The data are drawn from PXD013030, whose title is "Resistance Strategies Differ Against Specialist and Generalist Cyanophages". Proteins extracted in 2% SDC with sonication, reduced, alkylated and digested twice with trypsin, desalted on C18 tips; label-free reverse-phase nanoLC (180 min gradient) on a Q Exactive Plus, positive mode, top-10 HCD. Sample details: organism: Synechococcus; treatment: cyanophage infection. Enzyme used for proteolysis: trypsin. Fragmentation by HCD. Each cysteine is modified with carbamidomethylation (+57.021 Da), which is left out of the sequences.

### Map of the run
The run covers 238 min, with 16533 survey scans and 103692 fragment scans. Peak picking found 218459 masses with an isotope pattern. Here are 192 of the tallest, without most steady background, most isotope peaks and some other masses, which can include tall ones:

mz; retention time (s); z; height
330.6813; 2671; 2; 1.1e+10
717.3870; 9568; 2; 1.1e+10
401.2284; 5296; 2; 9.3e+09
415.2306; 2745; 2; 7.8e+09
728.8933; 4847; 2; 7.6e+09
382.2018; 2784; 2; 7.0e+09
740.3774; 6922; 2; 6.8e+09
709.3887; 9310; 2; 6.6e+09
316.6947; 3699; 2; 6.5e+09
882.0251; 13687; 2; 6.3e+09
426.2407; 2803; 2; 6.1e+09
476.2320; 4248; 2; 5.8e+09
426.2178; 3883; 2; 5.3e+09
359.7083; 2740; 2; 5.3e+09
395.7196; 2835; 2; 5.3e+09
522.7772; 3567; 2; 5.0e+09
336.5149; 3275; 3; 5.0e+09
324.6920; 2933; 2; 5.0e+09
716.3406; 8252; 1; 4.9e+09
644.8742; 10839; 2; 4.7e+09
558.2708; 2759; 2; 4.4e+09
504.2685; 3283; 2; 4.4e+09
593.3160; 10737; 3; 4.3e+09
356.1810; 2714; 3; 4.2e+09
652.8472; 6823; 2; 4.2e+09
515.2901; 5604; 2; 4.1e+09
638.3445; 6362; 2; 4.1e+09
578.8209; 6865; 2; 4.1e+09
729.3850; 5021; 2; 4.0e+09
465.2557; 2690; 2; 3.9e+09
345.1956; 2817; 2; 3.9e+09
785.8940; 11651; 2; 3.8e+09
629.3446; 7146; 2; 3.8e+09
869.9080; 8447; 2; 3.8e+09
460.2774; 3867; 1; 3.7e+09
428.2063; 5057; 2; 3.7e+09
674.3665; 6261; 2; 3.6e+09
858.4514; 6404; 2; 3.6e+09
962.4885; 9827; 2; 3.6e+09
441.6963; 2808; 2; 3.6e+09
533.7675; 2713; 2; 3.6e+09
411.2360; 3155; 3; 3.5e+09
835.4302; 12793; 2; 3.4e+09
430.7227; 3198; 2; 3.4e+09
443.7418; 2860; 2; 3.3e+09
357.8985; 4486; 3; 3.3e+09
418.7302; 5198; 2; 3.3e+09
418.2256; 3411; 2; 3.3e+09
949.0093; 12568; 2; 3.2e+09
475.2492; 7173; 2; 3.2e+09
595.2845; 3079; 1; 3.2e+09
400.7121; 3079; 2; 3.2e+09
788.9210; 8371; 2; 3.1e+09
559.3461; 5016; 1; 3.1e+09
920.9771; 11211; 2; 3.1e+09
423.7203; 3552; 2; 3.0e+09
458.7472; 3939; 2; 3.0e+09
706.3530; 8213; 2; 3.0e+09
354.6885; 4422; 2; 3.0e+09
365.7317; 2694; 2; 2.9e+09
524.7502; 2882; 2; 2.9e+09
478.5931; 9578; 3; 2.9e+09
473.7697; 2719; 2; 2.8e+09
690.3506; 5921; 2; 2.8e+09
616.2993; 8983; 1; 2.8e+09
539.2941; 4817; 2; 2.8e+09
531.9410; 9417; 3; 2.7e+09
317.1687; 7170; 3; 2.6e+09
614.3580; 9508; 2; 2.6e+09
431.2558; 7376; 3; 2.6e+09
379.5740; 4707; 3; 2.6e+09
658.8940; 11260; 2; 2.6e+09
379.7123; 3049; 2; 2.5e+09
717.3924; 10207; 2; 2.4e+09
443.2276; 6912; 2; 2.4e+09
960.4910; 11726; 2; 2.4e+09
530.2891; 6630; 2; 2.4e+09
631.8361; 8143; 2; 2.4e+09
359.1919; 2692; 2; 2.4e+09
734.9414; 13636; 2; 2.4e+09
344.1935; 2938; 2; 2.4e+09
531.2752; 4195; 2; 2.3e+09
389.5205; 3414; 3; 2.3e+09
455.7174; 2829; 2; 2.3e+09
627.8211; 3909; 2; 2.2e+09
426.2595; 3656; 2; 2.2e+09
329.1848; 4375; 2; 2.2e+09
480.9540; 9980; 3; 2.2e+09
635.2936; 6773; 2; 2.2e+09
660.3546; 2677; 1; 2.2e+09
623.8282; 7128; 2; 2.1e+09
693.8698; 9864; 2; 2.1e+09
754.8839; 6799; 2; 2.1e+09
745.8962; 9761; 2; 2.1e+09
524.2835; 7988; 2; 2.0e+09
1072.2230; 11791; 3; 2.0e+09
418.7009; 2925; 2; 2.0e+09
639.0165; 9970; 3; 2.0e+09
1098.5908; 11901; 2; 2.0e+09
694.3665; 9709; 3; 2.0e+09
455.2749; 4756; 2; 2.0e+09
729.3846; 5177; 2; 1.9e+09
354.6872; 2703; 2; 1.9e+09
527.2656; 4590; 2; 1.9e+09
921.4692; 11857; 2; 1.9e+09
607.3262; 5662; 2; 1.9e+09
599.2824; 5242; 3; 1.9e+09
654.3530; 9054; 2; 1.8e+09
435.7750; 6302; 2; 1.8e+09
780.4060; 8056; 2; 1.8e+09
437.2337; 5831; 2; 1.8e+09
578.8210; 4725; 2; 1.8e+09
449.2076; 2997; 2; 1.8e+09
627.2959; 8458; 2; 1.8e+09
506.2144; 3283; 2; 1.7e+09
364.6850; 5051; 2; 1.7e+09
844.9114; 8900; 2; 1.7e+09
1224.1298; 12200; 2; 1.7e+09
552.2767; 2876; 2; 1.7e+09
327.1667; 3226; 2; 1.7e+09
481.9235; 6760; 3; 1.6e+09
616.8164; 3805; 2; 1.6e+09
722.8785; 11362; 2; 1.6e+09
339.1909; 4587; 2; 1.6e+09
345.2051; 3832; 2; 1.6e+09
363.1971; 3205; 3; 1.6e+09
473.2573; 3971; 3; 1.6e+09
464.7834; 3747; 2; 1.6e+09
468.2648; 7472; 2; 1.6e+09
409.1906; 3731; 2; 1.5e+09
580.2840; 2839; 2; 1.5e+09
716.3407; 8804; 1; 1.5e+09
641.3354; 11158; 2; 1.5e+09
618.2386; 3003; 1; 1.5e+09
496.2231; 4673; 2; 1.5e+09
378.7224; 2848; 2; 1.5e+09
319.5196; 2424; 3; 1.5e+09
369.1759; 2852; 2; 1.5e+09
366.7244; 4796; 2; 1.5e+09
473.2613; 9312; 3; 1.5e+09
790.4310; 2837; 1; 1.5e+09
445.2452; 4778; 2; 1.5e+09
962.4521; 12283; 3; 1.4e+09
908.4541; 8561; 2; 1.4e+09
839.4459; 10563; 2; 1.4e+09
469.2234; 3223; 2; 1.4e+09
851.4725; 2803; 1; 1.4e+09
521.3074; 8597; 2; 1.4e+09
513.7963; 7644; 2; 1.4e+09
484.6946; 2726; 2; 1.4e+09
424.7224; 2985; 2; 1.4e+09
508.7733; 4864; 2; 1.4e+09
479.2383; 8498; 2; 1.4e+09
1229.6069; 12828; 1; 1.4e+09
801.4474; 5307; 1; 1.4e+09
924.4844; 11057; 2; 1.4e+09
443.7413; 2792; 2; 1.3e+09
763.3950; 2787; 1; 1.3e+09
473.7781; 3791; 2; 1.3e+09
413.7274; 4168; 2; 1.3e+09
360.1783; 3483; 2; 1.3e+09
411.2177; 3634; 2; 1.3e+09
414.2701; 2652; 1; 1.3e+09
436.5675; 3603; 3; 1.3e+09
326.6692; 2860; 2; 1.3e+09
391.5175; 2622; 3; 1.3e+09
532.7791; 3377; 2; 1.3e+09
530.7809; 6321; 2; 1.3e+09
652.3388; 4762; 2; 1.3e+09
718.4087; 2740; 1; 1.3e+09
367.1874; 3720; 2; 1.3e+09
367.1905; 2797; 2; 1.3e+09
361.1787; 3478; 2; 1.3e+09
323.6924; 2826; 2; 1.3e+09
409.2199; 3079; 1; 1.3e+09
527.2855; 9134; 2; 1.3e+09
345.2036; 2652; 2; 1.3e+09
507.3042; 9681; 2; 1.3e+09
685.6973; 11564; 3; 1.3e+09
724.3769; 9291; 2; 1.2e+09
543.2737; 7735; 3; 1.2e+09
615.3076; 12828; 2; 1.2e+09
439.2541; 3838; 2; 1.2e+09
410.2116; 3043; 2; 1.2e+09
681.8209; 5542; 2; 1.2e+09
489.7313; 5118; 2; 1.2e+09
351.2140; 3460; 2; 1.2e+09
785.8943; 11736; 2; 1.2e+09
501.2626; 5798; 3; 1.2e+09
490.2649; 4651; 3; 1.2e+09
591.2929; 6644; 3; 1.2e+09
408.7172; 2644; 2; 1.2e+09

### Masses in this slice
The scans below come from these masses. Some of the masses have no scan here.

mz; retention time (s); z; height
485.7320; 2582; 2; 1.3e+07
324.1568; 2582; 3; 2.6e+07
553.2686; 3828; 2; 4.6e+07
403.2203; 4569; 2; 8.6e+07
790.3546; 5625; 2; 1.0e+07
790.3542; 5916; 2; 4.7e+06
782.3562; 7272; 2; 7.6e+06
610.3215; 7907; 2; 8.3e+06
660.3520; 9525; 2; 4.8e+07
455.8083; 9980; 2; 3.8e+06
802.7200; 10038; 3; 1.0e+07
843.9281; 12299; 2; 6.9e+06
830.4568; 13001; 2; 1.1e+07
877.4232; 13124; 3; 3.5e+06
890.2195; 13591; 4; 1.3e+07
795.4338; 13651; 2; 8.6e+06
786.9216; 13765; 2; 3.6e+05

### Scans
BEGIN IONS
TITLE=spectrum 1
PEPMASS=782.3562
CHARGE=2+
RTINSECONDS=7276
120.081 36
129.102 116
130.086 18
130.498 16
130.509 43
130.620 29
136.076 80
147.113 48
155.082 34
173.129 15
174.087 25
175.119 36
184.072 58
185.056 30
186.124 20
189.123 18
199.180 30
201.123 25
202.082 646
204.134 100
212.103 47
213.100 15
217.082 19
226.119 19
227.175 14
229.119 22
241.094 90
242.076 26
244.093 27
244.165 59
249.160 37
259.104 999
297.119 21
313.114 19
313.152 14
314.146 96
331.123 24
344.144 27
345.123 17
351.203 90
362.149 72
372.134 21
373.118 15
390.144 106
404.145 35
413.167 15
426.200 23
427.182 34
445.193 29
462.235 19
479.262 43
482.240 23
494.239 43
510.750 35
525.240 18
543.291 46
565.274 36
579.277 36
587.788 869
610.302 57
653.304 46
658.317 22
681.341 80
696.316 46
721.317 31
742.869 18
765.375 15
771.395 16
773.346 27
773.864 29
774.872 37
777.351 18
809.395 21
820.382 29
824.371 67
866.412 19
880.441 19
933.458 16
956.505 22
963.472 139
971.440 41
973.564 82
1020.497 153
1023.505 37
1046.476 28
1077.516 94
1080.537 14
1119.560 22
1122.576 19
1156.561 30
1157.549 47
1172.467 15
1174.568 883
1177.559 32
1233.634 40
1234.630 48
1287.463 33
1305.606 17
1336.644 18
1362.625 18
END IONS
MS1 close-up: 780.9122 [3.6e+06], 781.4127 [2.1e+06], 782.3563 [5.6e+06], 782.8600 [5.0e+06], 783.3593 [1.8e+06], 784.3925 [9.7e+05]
Annotation: immonium F = 120.08 | y1-H2O = 129.10 | y1-NH3 = 130.09 | y1 = 147.11 | int. PG = 155.08 | a2 = 174.09 | b2-H2O = 184.07 | b2-NH3 = 185.06 | y2-H2O = 186.12 | b2 = 202.08 | y2 = 204.13 | int. PGG = 212.10 | b3-H2O = 241.09 | b3-NH3 = 242.08 | b3 = 259.10 | y3 = 351.20 | a4 = 362.15 | b4-H2O = 372.13 | b4-NH3 = 373.12 | b4 = 390.14 | y4-NH3 = 462.24 | y4 = 479.26 | y9++ = 482.24 | int. PGGPGQ = 494.24 | y10++ = 510.75 | y12-NH3++ = 579.28 | y12++ = 587.79 | y5 = 610.30 | y13++ = 653.30 | y6 = 681.34 | prec-H2O++ = 773.35 | y7 = 809.40 | y8 = 866.41 | y9 = 963.47 | y10 = 1020.50 | y11 = 1077.52 | y12-NH3 = 1157.55 | y12 = 1174.57 | y13 = 1305.61 | y14 = 1362.63
Peptide matches:
  NSGMPGGPGQAMQFGK | near certain, 99%

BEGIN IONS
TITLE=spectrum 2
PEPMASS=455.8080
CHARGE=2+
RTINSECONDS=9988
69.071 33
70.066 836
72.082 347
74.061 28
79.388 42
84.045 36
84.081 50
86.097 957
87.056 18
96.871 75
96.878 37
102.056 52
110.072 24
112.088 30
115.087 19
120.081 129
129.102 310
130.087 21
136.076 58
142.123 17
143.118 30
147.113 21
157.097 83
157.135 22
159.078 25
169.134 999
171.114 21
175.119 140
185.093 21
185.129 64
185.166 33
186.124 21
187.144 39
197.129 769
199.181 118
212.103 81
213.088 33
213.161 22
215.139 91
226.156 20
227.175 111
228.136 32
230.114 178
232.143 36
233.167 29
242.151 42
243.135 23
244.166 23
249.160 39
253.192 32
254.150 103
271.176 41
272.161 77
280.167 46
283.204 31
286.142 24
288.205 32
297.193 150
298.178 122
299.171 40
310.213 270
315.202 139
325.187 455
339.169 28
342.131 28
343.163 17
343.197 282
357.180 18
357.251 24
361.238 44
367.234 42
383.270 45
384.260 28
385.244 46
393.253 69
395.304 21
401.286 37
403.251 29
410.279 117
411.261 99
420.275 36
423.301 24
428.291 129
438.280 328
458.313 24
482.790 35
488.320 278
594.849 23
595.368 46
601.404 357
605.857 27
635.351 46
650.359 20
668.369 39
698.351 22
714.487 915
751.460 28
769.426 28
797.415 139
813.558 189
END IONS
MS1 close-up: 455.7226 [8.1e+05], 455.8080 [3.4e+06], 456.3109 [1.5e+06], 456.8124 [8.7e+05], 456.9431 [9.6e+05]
Annotation: immonium P = 70.07 | immonium V = 72.08 | immonium L/I = 86.10 | immonium R-NH3 = 112.09 | a2 = 169.13 | y1 = 175.12 | int. VL-CO = 185.17 | b2 = 197.13 | int. LI-CO = 199.18 | int. VL = 213.16 | int. LI = 227.18 | y2-NH3 = 271.18 | y2 = 288.21 | b3 = 310.21 | y3-NH3 = 384.26 | y3 = 401.29 | y5 = 601.40 | y6 = 714.49 | y7 = 813.56
Peptide matches:
  PVLSLIIR | likely, 70%

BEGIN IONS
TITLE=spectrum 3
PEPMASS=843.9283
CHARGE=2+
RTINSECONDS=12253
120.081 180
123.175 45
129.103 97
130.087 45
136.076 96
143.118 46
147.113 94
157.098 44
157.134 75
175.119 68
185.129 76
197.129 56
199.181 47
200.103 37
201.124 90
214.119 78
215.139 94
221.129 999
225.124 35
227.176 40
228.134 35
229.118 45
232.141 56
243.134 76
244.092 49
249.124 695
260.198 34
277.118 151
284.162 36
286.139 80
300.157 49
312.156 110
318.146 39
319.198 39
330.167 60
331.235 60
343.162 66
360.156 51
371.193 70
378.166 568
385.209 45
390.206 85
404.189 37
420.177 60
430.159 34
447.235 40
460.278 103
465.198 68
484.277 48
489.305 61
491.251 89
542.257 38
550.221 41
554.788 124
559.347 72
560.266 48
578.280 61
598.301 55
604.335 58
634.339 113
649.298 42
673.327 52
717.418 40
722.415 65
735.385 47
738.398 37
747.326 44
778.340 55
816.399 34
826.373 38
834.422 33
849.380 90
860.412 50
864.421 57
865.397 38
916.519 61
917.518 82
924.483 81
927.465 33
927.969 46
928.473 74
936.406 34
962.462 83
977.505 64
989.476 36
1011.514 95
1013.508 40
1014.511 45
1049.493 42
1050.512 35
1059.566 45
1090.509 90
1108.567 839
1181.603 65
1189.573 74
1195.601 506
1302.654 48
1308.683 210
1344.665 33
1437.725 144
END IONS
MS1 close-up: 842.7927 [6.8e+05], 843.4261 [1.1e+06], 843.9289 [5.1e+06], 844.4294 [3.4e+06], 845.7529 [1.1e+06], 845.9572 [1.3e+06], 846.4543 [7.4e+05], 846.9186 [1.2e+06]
Annotation: a2 = 129.10 | b2 = 157.10 | y1 = 175.12 | y2 = 232.14 | b3 = 286.14 | b4 = 385.21 | y4 = 404.19 | y7 = 747.33 | y8 = 860.41 | y10 = 1090.51 | y11 = 1189.57 | y12 = 1302.65 | b14-H2O = 1437.73
Peptide matches:
  GVEVLVTEIVEDGN(+0.98)GR | likely, 65%

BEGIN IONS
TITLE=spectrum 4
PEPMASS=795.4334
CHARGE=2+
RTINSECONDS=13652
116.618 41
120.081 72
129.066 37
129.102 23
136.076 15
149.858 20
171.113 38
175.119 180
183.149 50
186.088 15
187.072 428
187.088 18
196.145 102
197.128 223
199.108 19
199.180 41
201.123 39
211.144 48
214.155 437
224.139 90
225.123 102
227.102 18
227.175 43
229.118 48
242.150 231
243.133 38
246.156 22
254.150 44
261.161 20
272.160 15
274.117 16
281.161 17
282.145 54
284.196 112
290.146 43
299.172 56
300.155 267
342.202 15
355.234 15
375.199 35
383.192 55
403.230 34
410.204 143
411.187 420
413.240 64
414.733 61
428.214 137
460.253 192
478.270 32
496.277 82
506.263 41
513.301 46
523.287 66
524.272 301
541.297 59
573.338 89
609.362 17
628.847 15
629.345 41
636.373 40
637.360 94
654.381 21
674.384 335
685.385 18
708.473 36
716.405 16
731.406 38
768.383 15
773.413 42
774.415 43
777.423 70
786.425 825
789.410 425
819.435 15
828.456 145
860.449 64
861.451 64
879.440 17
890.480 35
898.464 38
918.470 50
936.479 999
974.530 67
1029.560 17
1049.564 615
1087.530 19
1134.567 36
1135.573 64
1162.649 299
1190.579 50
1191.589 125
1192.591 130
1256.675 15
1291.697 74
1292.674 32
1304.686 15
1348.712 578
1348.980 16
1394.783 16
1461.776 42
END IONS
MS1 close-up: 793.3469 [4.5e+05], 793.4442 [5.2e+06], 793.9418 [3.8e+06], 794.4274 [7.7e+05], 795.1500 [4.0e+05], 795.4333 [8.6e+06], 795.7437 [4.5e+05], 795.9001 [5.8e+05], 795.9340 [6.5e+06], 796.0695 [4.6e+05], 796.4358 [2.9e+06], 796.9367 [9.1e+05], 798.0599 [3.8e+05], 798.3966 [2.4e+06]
Annotation: immonium F = 120.08 | int. LG = 171.11 | y1 = 175.12 | int. GE = 187.07 | int. LL-CO = 199.18 | int. LD-CO = 201.12 | a2 = 214.16 | b2-H2O = 224.14 | b2-NH3 = 225.12 | int. LL = 227.18 | int. LD = 229.12 | b2 = 242.15 | int. EL = 243.13 | int. TLG-H2O = 254.15 | int. LF = 261.16 | int. TLG = 272.16 | b3-H2O = 281.16 | b3-NH3 = 282.15 | int. LGL = 284.20 | y2 = 290.15 | b3 = 299.17 | int. LGE = 300.16 | y3 = 403.23 | b4-H2O = 410.20 | b4-NH3 = 411.19 | int. LGEL = 413.24 | b4 = 428.21 | y4 = 460.25 | a5 = 513.30 | b5-H2O = 523.29 | b5-NH3 = 524.27 | b5 = 541.30 | y5 = 573.34 | b6-H2O = 636.37 | b6-NH3 = 637.36 | b6 = 654.38 | y6 = 674.38 | y13++ = 731.41 | prec-H2O++ = 786.43 | y7 = 789.41 | b8-H2O = 898.46 | y8-H2O = 918.47 | y8 = 936.48 | y9 = 1049.56 | y10 = 1162.65 | y11 = 1291.70 | y12 = 1348.71
Peptide matches:
  QLGELLFDTLGLDR | near certain, 99%

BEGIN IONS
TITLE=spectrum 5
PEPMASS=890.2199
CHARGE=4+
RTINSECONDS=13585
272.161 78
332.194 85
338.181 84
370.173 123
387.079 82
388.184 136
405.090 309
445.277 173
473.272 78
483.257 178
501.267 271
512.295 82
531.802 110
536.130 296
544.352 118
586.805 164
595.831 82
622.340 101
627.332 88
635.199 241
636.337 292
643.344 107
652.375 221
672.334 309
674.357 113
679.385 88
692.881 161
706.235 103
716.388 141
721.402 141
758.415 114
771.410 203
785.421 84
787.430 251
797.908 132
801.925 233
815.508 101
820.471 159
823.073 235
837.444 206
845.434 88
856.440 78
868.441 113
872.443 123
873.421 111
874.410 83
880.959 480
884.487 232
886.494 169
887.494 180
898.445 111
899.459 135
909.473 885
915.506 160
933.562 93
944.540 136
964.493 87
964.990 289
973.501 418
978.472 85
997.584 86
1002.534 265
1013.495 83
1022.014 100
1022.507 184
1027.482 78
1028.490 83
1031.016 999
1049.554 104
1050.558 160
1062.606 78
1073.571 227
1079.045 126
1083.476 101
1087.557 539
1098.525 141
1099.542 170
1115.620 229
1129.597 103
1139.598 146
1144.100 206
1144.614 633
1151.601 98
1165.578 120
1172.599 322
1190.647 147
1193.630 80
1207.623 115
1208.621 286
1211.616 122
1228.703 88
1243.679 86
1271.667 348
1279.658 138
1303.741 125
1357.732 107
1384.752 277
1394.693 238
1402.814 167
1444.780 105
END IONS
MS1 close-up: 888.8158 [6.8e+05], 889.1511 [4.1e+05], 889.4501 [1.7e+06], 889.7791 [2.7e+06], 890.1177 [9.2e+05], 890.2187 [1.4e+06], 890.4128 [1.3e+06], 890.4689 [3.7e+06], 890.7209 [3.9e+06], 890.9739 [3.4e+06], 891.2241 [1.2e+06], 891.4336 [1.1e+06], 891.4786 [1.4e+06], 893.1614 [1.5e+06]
Annotation: int. SAI = 272.16 | b5-H2O = 370.17 | b5 = 388.18 | a6 = 473.27 | b6-H2O = 483.26 | b6 = 501.27 | b12++ = 586.81 | b13-H2O++ = 627.33 | b13++ = 636.34 | y5 = 674.36 | b14++ = 692.88 | y14++ = 758.42 | y15++ = 801.93 | y16++ = 837.44 | b9 = 845.43 | y17-NH3++ = 872.44 | y17++ = 880.96 | y18++ = 909.47 | y8 = 915.51 | y19-H2O++ = 964.49 | y19-NH3++ = 964.99 | y19++ = 973.50 | y9 = 1002.53 | y20-NH3++ = 1022.51 | y20++ = 1031.02 | y21-NH3++ = 1079.05 | y21++ = 1087.56 | y10 = 1115.62 | y22++ = 1144.10 | b24++ = 1165.58 | b12 = 1172.60 | y23++ = 1193.63 | y11 = 1228.70 | a13 = 1243.68 | b13 = 1271.67 | y12 = 1357.73 | b14 = 1384.75 | y13 = 1444.78
Peptide matches:
  ATGSAITDKPMVVLIDQGSASASEILSGALQENKR | near certain, 99%

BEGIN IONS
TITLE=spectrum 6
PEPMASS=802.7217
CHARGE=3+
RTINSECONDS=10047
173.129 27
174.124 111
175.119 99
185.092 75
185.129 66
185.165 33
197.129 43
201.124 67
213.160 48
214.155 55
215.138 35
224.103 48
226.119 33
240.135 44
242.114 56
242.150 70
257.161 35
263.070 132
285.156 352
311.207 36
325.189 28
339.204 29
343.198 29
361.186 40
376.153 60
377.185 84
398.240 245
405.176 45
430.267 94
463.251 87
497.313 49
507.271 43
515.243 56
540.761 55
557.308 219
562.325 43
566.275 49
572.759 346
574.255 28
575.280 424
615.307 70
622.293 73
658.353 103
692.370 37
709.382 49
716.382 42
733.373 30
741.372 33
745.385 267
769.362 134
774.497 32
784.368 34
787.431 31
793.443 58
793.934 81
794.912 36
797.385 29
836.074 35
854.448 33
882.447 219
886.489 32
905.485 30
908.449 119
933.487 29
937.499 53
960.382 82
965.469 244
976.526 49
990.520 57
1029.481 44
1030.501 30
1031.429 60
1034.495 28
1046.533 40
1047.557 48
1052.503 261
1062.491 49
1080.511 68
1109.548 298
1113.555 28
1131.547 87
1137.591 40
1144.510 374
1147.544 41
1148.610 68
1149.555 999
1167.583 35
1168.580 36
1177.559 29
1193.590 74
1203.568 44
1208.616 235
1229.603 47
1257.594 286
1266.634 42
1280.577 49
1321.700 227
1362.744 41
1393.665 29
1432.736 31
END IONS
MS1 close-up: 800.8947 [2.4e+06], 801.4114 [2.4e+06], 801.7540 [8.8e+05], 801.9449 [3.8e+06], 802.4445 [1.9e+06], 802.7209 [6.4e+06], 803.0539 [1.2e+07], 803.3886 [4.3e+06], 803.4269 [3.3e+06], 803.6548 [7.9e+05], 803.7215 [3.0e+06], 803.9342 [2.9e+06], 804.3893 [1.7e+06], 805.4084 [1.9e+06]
Annotation: y1 = 175.12 | int. PS = 185.09 | b2 = 185.13 | int. PV = 197.13 | int. PSG-H2O = 224.10 | int. PSG = 242.11 | int. M(+15.99)D = 263.07 | y3 = 361.19 | int. IM(+15.99)D = 376.15 | int. PSGY = 405.18 | b5 = 507.27 | b9++ = 515.24 | y5 = 557.31 | y11-H2O++ = 566.28 | b10++ = 572.76 | y11++ = 575.28 | b6 = 622.29 | y6 = 658.35 | a7 = 741.37 | y7 = 745.39 | b7 = 769.36 | a8 = 854.45 | b8 = 882.45 | y8 = 908.45 | y9 = 965.47 | b9 = 1029.48 | y10-H2O = 1034.50 | y10 = 1052.50 | b10-CH4SO = 1080.51 | y11-H2O = 1131.55 | b10 = 1144.51 | y11 = 1149.56 | b11-CH4SO = 1193.59 | prec++ = 1203.57 | a11 = 1229.60 | b11 = 1257.59
Peptide matches:
  LANAHDFIM(+15.99)DLPSGYSTPVGER | near certain, 99%

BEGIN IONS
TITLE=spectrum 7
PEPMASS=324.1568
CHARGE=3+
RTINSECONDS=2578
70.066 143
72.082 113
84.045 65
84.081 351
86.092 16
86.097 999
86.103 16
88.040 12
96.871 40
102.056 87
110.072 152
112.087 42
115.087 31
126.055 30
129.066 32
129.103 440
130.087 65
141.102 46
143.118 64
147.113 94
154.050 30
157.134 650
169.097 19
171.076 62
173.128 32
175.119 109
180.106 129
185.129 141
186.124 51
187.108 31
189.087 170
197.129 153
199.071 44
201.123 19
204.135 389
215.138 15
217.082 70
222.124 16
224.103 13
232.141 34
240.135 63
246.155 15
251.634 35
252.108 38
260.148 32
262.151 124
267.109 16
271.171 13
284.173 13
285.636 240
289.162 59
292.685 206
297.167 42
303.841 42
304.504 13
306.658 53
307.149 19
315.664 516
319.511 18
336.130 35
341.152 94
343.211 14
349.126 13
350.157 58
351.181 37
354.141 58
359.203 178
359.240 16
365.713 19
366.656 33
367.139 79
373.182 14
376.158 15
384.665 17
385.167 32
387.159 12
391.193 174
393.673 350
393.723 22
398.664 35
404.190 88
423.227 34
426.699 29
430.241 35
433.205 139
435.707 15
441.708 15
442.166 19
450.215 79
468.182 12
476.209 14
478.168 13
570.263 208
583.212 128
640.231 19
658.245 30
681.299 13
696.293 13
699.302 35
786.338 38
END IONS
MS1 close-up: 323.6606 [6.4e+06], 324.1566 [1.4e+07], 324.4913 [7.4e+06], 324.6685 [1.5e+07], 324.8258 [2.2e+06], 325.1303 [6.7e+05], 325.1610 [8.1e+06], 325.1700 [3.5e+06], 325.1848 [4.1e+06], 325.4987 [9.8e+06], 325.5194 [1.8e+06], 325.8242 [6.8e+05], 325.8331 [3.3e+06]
Annotation: immonium E-H2O = 84.05 | immonium K-NH3 = 84.08 | immonium L/I = 86.10 | immonium D = 88.04 | immonium E = 102.06 | immonium H = 110.07 | y1-H2O = 129.10 | y1-NH3 = 130.09 | y1 = 147.11 | a2 = 157.13 | int. LS-CO = 173.13 | b2 = 185.13 | y2-H2O = 186.12 | y2-NH3 = 187.11 | int. SE-CO = 189.09 | int. SE-H2O = 199.07 | int. LS = 201.12 | y2 = 204.14 | int. SE = 217.08 | int. HN = 252.11 | int. EH = 267.11 | y5++ = 285.64 | int. SEH-H2O = 336.13 | y6-H2O++ = 341.15 | y6++ = 350.16 | int. SEH = 354.14 | int. HND = 367.14 | y7-H2O++ = 384.67 | y7++ = 393.67 | y4 = 433.21 | y8++ = 450.22 | int. SEHN = 468.18 | y5 = 570.26 | y6-H2O = 681.30 | y6 = 699.30 | y7 = 786.34
Peptide matches:
  ALSEHNDGK | very likely, 90%

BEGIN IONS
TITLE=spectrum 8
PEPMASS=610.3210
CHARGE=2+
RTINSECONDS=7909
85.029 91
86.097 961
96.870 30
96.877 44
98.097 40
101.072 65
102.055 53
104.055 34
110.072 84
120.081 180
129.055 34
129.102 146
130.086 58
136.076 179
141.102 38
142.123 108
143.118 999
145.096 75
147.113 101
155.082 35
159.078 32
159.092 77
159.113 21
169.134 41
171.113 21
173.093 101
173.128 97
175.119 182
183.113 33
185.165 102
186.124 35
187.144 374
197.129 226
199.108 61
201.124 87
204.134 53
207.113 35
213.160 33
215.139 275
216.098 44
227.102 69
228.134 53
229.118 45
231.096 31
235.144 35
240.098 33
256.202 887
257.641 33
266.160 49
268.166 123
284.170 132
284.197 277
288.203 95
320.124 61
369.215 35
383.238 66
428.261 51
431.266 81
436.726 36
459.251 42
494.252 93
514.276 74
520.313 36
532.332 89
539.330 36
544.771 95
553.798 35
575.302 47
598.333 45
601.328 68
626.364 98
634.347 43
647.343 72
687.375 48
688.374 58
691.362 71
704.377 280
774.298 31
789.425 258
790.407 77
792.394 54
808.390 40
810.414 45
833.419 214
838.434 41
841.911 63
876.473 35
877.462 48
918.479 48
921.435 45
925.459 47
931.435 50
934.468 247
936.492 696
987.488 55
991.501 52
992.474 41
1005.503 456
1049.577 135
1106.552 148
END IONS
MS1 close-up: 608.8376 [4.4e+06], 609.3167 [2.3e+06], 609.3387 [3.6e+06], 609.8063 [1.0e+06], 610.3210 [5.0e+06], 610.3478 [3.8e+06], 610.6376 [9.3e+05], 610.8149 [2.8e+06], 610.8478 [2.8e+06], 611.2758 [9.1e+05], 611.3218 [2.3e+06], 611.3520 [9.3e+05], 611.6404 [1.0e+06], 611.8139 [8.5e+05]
Annotation: immonium L/I = 86.10 | immonium E = 102.06 | immonium M = 104.06 | y1 = 175.12 | a2 = 187.14 | b2-H2O = 197.13 | b2 = 215.14 | b3-H2O = 268.17 | b4-H2O = 369.22 | y9-H2O++ = 494.25 | y4 = 532.33 | y10-H2O++ = 544.77 | y6 = 704.38 | y7 = 833.42 | y8 = 934.47 | y9-H2O = 987.49 | y9 = 1005.50 | y10 = 1106.55
Peptide matches:
  ITATEGDLLMR | near certain, 99%

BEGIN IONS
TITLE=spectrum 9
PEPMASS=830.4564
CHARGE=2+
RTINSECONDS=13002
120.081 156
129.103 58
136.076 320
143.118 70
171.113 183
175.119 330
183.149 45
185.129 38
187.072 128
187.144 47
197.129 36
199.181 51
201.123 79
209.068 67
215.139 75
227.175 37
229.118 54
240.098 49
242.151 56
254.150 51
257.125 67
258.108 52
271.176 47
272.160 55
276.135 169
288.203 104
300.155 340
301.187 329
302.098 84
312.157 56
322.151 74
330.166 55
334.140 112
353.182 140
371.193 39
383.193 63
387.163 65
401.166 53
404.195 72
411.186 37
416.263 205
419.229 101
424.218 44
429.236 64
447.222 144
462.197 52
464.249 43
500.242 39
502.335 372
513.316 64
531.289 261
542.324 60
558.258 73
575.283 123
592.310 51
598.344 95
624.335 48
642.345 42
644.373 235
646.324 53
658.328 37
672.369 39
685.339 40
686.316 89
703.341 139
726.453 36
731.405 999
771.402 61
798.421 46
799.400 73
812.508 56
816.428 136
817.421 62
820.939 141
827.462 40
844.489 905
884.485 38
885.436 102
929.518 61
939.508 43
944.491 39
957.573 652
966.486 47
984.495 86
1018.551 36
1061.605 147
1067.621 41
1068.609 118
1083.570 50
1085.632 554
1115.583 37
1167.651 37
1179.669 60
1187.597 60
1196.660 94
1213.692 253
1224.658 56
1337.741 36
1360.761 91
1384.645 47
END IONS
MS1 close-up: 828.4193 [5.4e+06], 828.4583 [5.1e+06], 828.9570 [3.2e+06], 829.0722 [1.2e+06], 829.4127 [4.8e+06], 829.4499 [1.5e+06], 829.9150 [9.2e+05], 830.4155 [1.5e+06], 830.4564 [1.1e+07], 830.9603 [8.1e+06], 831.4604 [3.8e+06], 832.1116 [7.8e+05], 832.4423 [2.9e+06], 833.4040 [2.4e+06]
Annotation: immonium F = 120.08 | a2 = 143.12 | b2 = 171.11 | y1 = 175.12 | int. GE = 187.07 | int. LL-CO = 199.18 | int. LS = 201.12 | int. LL = 227.18 | int. LD = 229.12 | int. QL = 242.15 | int. QQ = 257.13 | y2-NH3 = 271.18 | a3 = 272.16 | int. FQ = 276.14 | y2 = 288.20 | b3 = 300.16 | int. GEF = 334.14 | int. FQQ = 404.20 | y3 = 416.26 | a4 = 419.23 | int. LSLD = 429.24 | b4 = 447.22 | int. GEFQ = 462.20 | y4 = 531.29 | b5-NH3 = 558.26 | b5 = 575.28 | y10-H2O++ = 598.34 | y5 = 644.37 | y11-NH3++ = 672.37 | b6-NH3 = 686.32 | b6 = 703.34 | y6 = 731.41 | b7-H2O = 798.42 | b7-NH3 = 799.40 | b7 = 816.43 | y7-NH3 = 827.46 | y7 = 844.49 | b8 = 929.52 | y8 = 957.57 | y9-H2O = 1067.62 | y9-NH3 = 1068.61 | y9 = 1085.63 | y10-NH3 = 1196.66 | y10 = 1213.69 | y11 = 1360.76
Peptide matches:
  LGEFQQLLSLDQLR | near certain, 99%

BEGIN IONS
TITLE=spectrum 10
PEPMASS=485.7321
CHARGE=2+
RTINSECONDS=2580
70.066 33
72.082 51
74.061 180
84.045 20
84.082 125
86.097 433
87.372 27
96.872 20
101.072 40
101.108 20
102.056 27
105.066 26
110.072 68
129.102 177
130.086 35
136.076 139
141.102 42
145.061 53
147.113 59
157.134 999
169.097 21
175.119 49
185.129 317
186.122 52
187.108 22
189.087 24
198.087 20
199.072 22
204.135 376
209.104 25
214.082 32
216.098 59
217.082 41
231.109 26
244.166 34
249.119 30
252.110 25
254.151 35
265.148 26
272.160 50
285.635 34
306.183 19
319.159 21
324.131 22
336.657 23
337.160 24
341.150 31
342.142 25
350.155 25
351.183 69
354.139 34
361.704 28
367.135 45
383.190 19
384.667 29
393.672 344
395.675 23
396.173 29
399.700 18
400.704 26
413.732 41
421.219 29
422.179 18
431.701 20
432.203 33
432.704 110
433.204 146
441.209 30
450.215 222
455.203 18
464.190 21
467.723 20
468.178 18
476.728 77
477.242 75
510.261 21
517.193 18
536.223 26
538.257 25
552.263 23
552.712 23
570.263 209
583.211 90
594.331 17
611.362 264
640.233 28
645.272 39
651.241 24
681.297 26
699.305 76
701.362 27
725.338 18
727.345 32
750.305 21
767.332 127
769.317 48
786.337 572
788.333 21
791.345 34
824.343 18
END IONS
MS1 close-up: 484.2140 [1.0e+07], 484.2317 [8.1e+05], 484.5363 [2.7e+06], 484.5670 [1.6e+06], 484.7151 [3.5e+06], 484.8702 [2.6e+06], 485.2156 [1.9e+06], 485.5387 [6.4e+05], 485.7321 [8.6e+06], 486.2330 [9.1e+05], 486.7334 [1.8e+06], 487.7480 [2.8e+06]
Same neutral mass as scan 7, in a different charge state and at about the same time. The peaks in common include scan 7's y4, y5, y5++, y6, y6++, y7, y7++ and y8++.
Annotation: immonium E-H2O = 84.05 | immonium K-NH3 = 84.08 | immonium L/I = 86.10 | immonium K = 101.11 | immonium E = 102.06 | immonium H = 110.07 | y1-H2O = 129.10 | y1-NH3 = 130.09 | y1 = 147.11 | a2 = 157.13 | b2 = 185.13 | y2-H2O = 186.12 | y2-NH3 = 187.11 | int. SE-CO = 189.09 | int. SE-H2O = 199.07 | y2 = 204.14 | int. SE = 217.08 | a3 = 244.17 | int. HN = 252.11 | b3-H2O = 254.15 | b3 = 272.16 | y5++ = 285.64 | y3 = 319.16 | y6-H2O++ = 341.15 | y6++ = 350.16 | int. SEH = 354.14 | int. HND = 367.14 | b4-H2O = 383.19 | y7-H2O++ = 384.67 | y7++ = 393.67 | y4 = 433.20 | y8-H2O++ = 441.21 | y8++ = 450.22 | prec-H2O++ = 476.73 | b5 = 538.26 | y5 = 570.26 | y6-H2O = 681.30 | y6 = 699.31 | b7-NH3 = 750.31 | b7 = 767.33 | y7-NH3 = 769.32 | y7 = 786.34
Peptide matches:
  ALSEHNDGK | near certain, 99%

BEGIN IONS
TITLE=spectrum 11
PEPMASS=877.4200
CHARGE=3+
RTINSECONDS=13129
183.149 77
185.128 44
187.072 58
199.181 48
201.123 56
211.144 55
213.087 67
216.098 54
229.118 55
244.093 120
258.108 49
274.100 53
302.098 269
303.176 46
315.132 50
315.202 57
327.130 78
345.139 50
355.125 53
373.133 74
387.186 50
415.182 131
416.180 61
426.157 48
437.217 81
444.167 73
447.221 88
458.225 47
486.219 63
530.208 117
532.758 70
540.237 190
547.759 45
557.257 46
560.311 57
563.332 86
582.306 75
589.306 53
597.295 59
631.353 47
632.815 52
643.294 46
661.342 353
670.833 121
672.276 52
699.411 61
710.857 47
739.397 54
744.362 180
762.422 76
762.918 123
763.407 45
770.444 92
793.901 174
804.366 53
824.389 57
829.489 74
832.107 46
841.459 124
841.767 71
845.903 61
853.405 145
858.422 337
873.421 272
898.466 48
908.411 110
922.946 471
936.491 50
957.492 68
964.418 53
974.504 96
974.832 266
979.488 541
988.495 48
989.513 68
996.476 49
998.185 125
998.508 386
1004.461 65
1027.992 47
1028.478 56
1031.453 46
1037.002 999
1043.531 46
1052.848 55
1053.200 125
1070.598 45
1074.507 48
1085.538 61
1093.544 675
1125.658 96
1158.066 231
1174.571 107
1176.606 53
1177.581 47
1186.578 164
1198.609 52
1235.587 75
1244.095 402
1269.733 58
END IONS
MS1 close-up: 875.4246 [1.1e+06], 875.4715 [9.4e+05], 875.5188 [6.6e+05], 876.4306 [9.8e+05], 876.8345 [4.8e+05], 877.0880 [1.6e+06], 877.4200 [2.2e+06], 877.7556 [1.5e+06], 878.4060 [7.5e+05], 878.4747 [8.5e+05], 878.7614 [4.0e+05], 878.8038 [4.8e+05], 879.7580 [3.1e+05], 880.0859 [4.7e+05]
Annotation: int. AN(+0.98) = 187.07 | int. LD-CO = 201.12 | int. LD = 229.12 | int. AN(+0.98)G = 244.09 | b3 = 258.11 | int. N(+0.98)GE = 302.10 | b4 = 315.13 | int. AN(+0.98)GE = 373.13 | int. N(+0.98)GEL = 415.18 | a5 = 416.18 | b5-H2O = 426.16 | b5 = 444.17 | y9++ = 532.76 | y4 = 540.24 | b6 = 557.26 | y10++ = 589.31 | y11++ = 670.83 | b7 = 672.28 | y12++ = 744.36 | y13++ = 793.90 | y22+++ = 853.41 | y14++ = 858.42 | y8 = 908.41 | y15++ = 922.95 | y16++ = 979.49 | y17-H2O++ = 1027.99 | y17-NH3++ = 1028.48 | y17++ = 1037.00 | y18++ = 1093.54 | y19++ = 1158.07 | y10 = 1177.58 | y20++ = 1186.58 | y21-NH3++ = 1235.59 | y21++ = 1244.10
Peptide matches:
  AAN(+0.98)GELDLEEVFYLRPVGDYSDR via the M+1 peak | very likely, 90%

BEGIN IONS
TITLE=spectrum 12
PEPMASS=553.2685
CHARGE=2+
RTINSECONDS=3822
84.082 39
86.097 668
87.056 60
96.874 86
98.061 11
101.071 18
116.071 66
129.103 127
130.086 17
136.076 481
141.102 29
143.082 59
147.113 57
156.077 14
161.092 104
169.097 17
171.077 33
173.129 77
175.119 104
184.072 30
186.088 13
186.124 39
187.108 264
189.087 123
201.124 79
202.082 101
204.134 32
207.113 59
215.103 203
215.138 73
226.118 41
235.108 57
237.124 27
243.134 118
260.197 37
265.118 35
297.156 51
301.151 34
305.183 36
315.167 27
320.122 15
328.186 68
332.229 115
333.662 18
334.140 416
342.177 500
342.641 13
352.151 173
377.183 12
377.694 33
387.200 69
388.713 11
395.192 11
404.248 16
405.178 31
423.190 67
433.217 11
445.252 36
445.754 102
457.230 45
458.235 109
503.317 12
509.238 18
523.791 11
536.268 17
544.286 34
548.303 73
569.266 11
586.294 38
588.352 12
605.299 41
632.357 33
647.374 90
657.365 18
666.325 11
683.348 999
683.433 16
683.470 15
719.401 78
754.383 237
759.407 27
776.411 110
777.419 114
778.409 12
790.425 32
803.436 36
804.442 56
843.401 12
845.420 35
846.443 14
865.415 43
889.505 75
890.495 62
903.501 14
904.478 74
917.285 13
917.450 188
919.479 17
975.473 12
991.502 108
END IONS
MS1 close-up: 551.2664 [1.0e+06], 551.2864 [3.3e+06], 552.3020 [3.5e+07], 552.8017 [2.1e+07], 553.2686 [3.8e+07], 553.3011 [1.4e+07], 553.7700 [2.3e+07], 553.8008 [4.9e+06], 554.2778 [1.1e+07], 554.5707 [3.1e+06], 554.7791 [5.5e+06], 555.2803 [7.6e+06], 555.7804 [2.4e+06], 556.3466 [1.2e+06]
Annotation: immonium Q = 101.07 | immonium Y = 136.08 | int. AP-CO = 141.10 | a2 = 161.09 | int. AP = 169.10 | b2-H2O = 171.08 | y1 = 175.12 | b2 = 189.09 | int. YA-CO = 207.11 | int. PQ = 226.12 | int. YA = 235.11 | int. TY-CO = 237.12 | int. TY = 265.12 | int. APQ = 297.16 | y6-NH3++ = 333.66 | b3-H2O = 334.14 | y6++ = 342.18 | b3 = 352.15 | y7++ = 377.69 | y3 = 387.20 | a4 = 395.19 | b4-H2O = 405.18 | b4 = 423.19 | y4 = 458.24 | int. PQAPD = 509.24 | y5-NH3 = 569.27 | y5 = 586.29 | y6-NH3 = 666.33 | y6 = 683.35 | y7 = 754.38 | y8 = 917.45
Peptide matches:
  STYAPQAPDR | near certain, 99%
Looks chimeric with: ISNASEVVASK (2+, m/z 552.80): y1 = 147.11 | b2 = 201.12 | y3 = 305.18 | b3 = 315.17 | y4 = 404.25 | y5 = 503.32 | y9 = 904.48 | y10 = 991.50

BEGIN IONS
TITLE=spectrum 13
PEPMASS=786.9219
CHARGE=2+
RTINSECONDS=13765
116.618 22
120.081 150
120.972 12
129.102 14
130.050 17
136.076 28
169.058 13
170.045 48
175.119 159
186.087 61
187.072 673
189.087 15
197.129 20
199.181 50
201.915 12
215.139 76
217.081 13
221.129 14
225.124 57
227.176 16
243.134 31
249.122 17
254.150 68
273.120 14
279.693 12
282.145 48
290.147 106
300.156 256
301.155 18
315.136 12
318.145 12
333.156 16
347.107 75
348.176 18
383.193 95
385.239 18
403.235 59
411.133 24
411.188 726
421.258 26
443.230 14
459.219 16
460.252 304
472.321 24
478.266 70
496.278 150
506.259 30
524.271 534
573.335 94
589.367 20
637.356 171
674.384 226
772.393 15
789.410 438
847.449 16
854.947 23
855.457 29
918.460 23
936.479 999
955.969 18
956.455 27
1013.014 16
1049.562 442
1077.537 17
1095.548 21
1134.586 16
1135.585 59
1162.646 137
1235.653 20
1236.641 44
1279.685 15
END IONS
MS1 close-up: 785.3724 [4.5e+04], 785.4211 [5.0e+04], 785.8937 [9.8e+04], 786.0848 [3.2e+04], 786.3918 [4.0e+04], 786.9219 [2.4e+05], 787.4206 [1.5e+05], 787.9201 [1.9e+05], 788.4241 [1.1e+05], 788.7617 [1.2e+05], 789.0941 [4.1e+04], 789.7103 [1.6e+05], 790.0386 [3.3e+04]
Compared with scan 4, the neutral mass is about 17.02 Da lighter. Shared peaks include that scan's y3, y4, y5, y6, y7, y8, y9 and y10. Shifted by that mass: scan 4's b2 to 225.12, b3 to 282.15, b4 to 411.19, b5 to 524.27, b6 to 637.36.
Annotation: immonium F = 120.08 | y1 = 175.12 | int. GE = 187.07 | int. DT-CO = 189.09 | a2 = 197.13 | int. LL-CO = 199.18 | int. TL = 215.14 | int. DT = 217.08 | b2 = 225.12 | int. LL = 227.18 | int. EL = 243.13 | a3 = 254.15 | y2-NH3 = 273.12 | b3 = 282.15 | y2 = 290.15 | int. LGE = 300.16 | a4 = 383.19 | y3 = 403.24 | b4 = 411.19 | y4 = 460.25 | a5 = 496.28 | b5-H2O = 506.26 | b5 = 524.27 | y5 = 573.34 | b6 = 637.36 | y6 = 674.38 | y7 = 789.41 | y8-H2O = 918.46 | y8 = 936.48 | y9 = 1049.56 | y10 = 1162.65
Peptide matches:
  (-17.03)-QLGELLFDTLGLDR | near certain, 99%

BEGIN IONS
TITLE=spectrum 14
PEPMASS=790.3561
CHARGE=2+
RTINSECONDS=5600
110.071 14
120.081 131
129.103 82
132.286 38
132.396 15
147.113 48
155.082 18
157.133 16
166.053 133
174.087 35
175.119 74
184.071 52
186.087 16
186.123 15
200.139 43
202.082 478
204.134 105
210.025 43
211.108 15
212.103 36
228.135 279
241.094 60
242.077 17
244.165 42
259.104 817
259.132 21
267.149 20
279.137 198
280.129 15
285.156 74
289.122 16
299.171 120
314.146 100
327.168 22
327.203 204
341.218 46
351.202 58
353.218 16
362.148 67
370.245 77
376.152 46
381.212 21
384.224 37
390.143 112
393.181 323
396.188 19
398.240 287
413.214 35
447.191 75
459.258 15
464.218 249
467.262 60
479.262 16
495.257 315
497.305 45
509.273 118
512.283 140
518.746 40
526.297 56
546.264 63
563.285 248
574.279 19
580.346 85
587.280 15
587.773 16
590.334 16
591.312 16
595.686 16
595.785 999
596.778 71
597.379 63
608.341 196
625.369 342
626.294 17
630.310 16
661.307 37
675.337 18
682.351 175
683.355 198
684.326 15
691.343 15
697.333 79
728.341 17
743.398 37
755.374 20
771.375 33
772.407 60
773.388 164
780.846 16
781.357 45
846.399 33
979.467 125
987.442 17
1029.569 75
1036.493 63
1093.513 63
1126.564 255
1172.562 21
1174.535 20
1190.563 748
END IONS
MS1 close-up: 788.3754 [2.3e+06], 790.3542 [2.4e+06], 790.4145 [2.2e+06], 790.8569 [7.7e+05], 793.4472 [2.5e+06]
Relative to scan 1, this peptide measures about 16.00 Da heavier. Recurring here: that scan's b2, b3, b4, y1, y2, y3 and y4. Shifted by that mass, divided by the ion's charge: scan 1's y5 to 626.29, y6 to 697.33, y9 to 979.47, y10 to 1036.49, y10++ to 518.75.
Annotation: immonium F = 120.08 | y1-H2O = 129.10 | y1 = 147.11 | int. PG = 155.08 | a2 = 174.09 | b2-H2O = 184.07 | int. GQ = 186.09 | y2-H2O = 186.12 | b2 = 202.08 | y2 = 204.13 | int. PGG = 212.10 | b3-H2O = 241.09 | b3-NH3 = 242.08 | b3 = 259.10 | y3 = 351.20 | a4 = 362.15 | b4 = 390.14 | y4 = 479.26 | y10++ = 518.75 | y12-NH3++ = 587.28 | y12++ = 595.79 | y5 = 626.29 | y13++ = 661.31 | y6 = 697.33 | prec-H2O++ = 781.36 | y9 = 979.47 | y10 = 1036.49 | y11 = 1093.51 | y12-CH4SO = 1126.56 | y12 = 1190.56
Peptide matches:
  NSGMPGGPGQAM(+15.99)QFGK | near certain, 99%

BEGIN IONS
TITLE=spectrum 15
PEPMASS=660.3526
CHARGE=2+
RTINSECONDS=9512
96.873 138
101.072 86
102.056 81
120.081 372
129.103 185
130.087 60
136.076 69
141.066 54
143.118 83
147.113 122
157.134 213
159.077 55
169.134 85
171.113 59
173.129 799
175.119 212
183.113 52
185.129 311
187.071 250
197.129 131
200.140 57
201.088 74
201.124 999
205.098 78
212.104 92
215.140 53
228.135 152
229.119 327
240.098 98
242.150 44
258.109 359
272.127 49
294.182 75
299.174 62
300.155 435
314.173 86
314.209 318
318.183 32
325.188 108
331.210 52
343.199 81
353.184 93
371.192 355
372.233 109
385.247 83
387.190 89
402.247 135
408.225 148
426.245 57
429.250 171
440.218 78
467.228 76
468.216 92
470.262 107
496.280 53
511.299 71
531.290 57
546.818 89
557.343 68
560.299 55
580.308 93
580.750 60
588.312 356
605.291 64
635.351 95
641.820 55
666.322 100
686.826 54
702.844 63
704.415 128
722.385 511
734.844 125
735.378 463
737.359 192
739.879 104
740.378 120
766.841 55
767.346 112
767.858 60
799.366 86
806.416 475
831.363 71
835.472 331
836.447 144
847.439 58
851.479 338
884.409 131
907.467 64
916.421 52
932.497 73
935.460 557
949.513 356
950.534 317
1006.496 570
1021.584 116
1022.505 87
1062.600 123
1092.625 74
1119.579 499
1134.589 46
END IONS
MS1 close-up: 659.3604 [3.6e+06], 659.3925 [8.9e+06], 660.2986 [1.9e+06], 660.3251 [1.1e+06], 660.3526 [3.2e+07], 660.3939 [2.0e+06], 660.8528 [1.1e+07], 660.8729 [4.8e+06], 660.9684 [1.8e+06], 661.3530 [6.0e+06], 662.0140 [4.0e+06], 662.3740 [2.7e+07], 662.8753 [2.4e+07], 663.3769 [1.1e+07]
Annotation: immonium E = 102.06 | immonium F = 120.08 | a2 = 173.13 | y1 = 175.12 | b2-H2O = 183.11 | b2 = 201.12 | int. AGV = 228.14 | int. AEA = 272.13 | int. LAE = 314.17 | b3 = 314.21 | y3 = 331.21 | b4 = 385.25 | y4 = 402.25 | b5-H2O = 496.28 | y5 = 531.29 | y11++ = 560.30 | y6 = 588.31 | y7 = 735.38 | y8 = 806.42 | y9 = 935.46 | y10 = 1006.50 | y11 = 1119.58
Peptide matches:
  TVLAEAFGEAGVR | near certain, 99%
Looks chimeric with: EGALNLSNINFK (2+, m/z 660.35): y1 = 147.11 | b2 = 187.07 | b3 = 258.11 | y2 = 294.18 | b4 = 371.19 | y3 = 408.23 | y5 = 635.35 | y6 = 722.39 | y7 = 835.47 | y8 = 949.51 | y9 = 1062.60

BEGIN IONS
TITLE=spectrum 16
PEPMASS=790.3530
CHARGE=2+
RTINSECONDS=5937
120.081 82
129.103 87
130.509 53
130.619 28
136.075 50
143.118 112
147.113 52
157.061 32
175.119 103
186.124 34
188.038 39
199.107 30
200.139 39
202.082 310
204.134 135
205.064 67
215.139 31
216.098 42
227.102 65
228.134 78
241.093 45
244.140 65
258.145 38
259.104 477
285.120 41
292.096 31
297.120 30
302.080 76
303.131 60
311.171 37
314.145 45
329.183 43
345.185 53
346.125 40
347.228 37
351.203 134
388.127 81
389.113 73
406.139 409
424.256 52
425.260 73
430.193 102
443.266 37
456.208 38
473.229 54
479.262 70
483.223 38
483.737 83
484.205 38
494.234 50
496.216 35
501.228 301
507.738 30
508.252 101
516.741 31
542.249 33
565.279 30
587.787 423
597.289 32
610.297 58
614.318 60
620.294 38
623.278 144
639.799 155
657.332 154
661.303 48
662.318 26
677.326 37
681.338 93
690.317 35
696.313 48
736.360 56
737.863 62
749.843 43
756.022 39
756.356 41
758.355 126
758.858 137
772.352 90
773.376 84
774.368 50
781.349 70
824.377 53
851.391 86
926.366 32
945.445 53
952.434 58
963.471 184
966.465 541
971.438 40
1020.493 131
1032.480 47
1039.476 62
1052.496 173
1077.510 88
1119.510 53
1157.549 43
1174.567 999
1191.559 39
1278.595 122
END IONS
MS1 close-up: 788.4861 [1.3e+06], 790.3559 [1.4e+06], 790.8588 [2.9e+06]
Same precursor as scan 14, but 6 min later. A modification may sit on another residue here, which would move the fragments between the two sites. Shared peaks include that scan's b2, b3, y1, y2, y3, y4 and y13++.
Annotation: immonium F = 120.08 | y1-H2O = 129.10 | y1 = 147.11 | y2-H2O = 186.12 | b2 = 202.08 | y2 = 204.13 | int. GM(+15.99) = 205.06 | b3-H2O = 241.09 | b3 = 259.10 | int. SGM(+15.99) = 292.10 | y3 = 351.20 | b4-H2O = 388.13 | b4-NH3 = 389.11 | b4 = 406.14 | y4 = 479.26 | int. PGGPGQ = 494.23 | b6-CH4SO = 496.22 | y12++ = 587.79 | y5 = 610.30 | y13++ = 661.30 | y6 = 681.34 | prec-CH4SO++ = 758.36 | prec-CH4SO++ iso1 = 758.86 | prec-H2O++ = 781.35 | y9 = 963.47 | y10 = 1020.49 | y11 = 1077.51 | y12-NH3 = 1157.55 | y12 = 1174.57
Peptide matches:
  NSGM(+15.99)PGGPGQAMQFGK | near certain, 99%

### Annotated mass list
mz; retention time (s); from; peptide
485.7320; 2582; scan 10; ALSEHNDGK
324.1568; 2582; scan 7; ALSEHNDGK
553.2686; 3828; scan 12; STYAPQAPDR
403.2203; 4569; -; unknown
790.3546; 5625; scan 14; NSGMPGGPGQAM(+15.99)QFGK
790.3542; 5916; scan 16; NSGM(+15.99)PGGPGQAMQFGK
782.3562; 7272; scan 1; NSGMPGGPGQAMQFGK
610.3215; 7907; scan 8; ITATEGDLLMR
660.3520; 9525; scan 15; TVLAEAFGEAGVR
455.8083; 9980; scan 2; PVLSLIIR (uncertain)
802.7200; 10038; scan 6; LANAHDFIM(+15.99)DLPSGYSTPVGER
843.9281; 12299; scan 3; GVEVLVTEIVEDGN(+0.98)GR (uncertain)
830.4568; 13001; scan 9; LGEFQQLLSLDQLR
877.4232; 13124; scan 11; AAN(+0.98)GELDLEEVFYLRPVGDYSDR via the M+1 peak
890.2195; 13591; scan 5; ATGSAITDKPMVVLIDQGSASASEILSGALQENKR
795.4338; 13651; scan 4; QLGELLFDTLGLDR
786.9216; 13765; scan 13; (-17.03)-QLGELLFDTLGLDR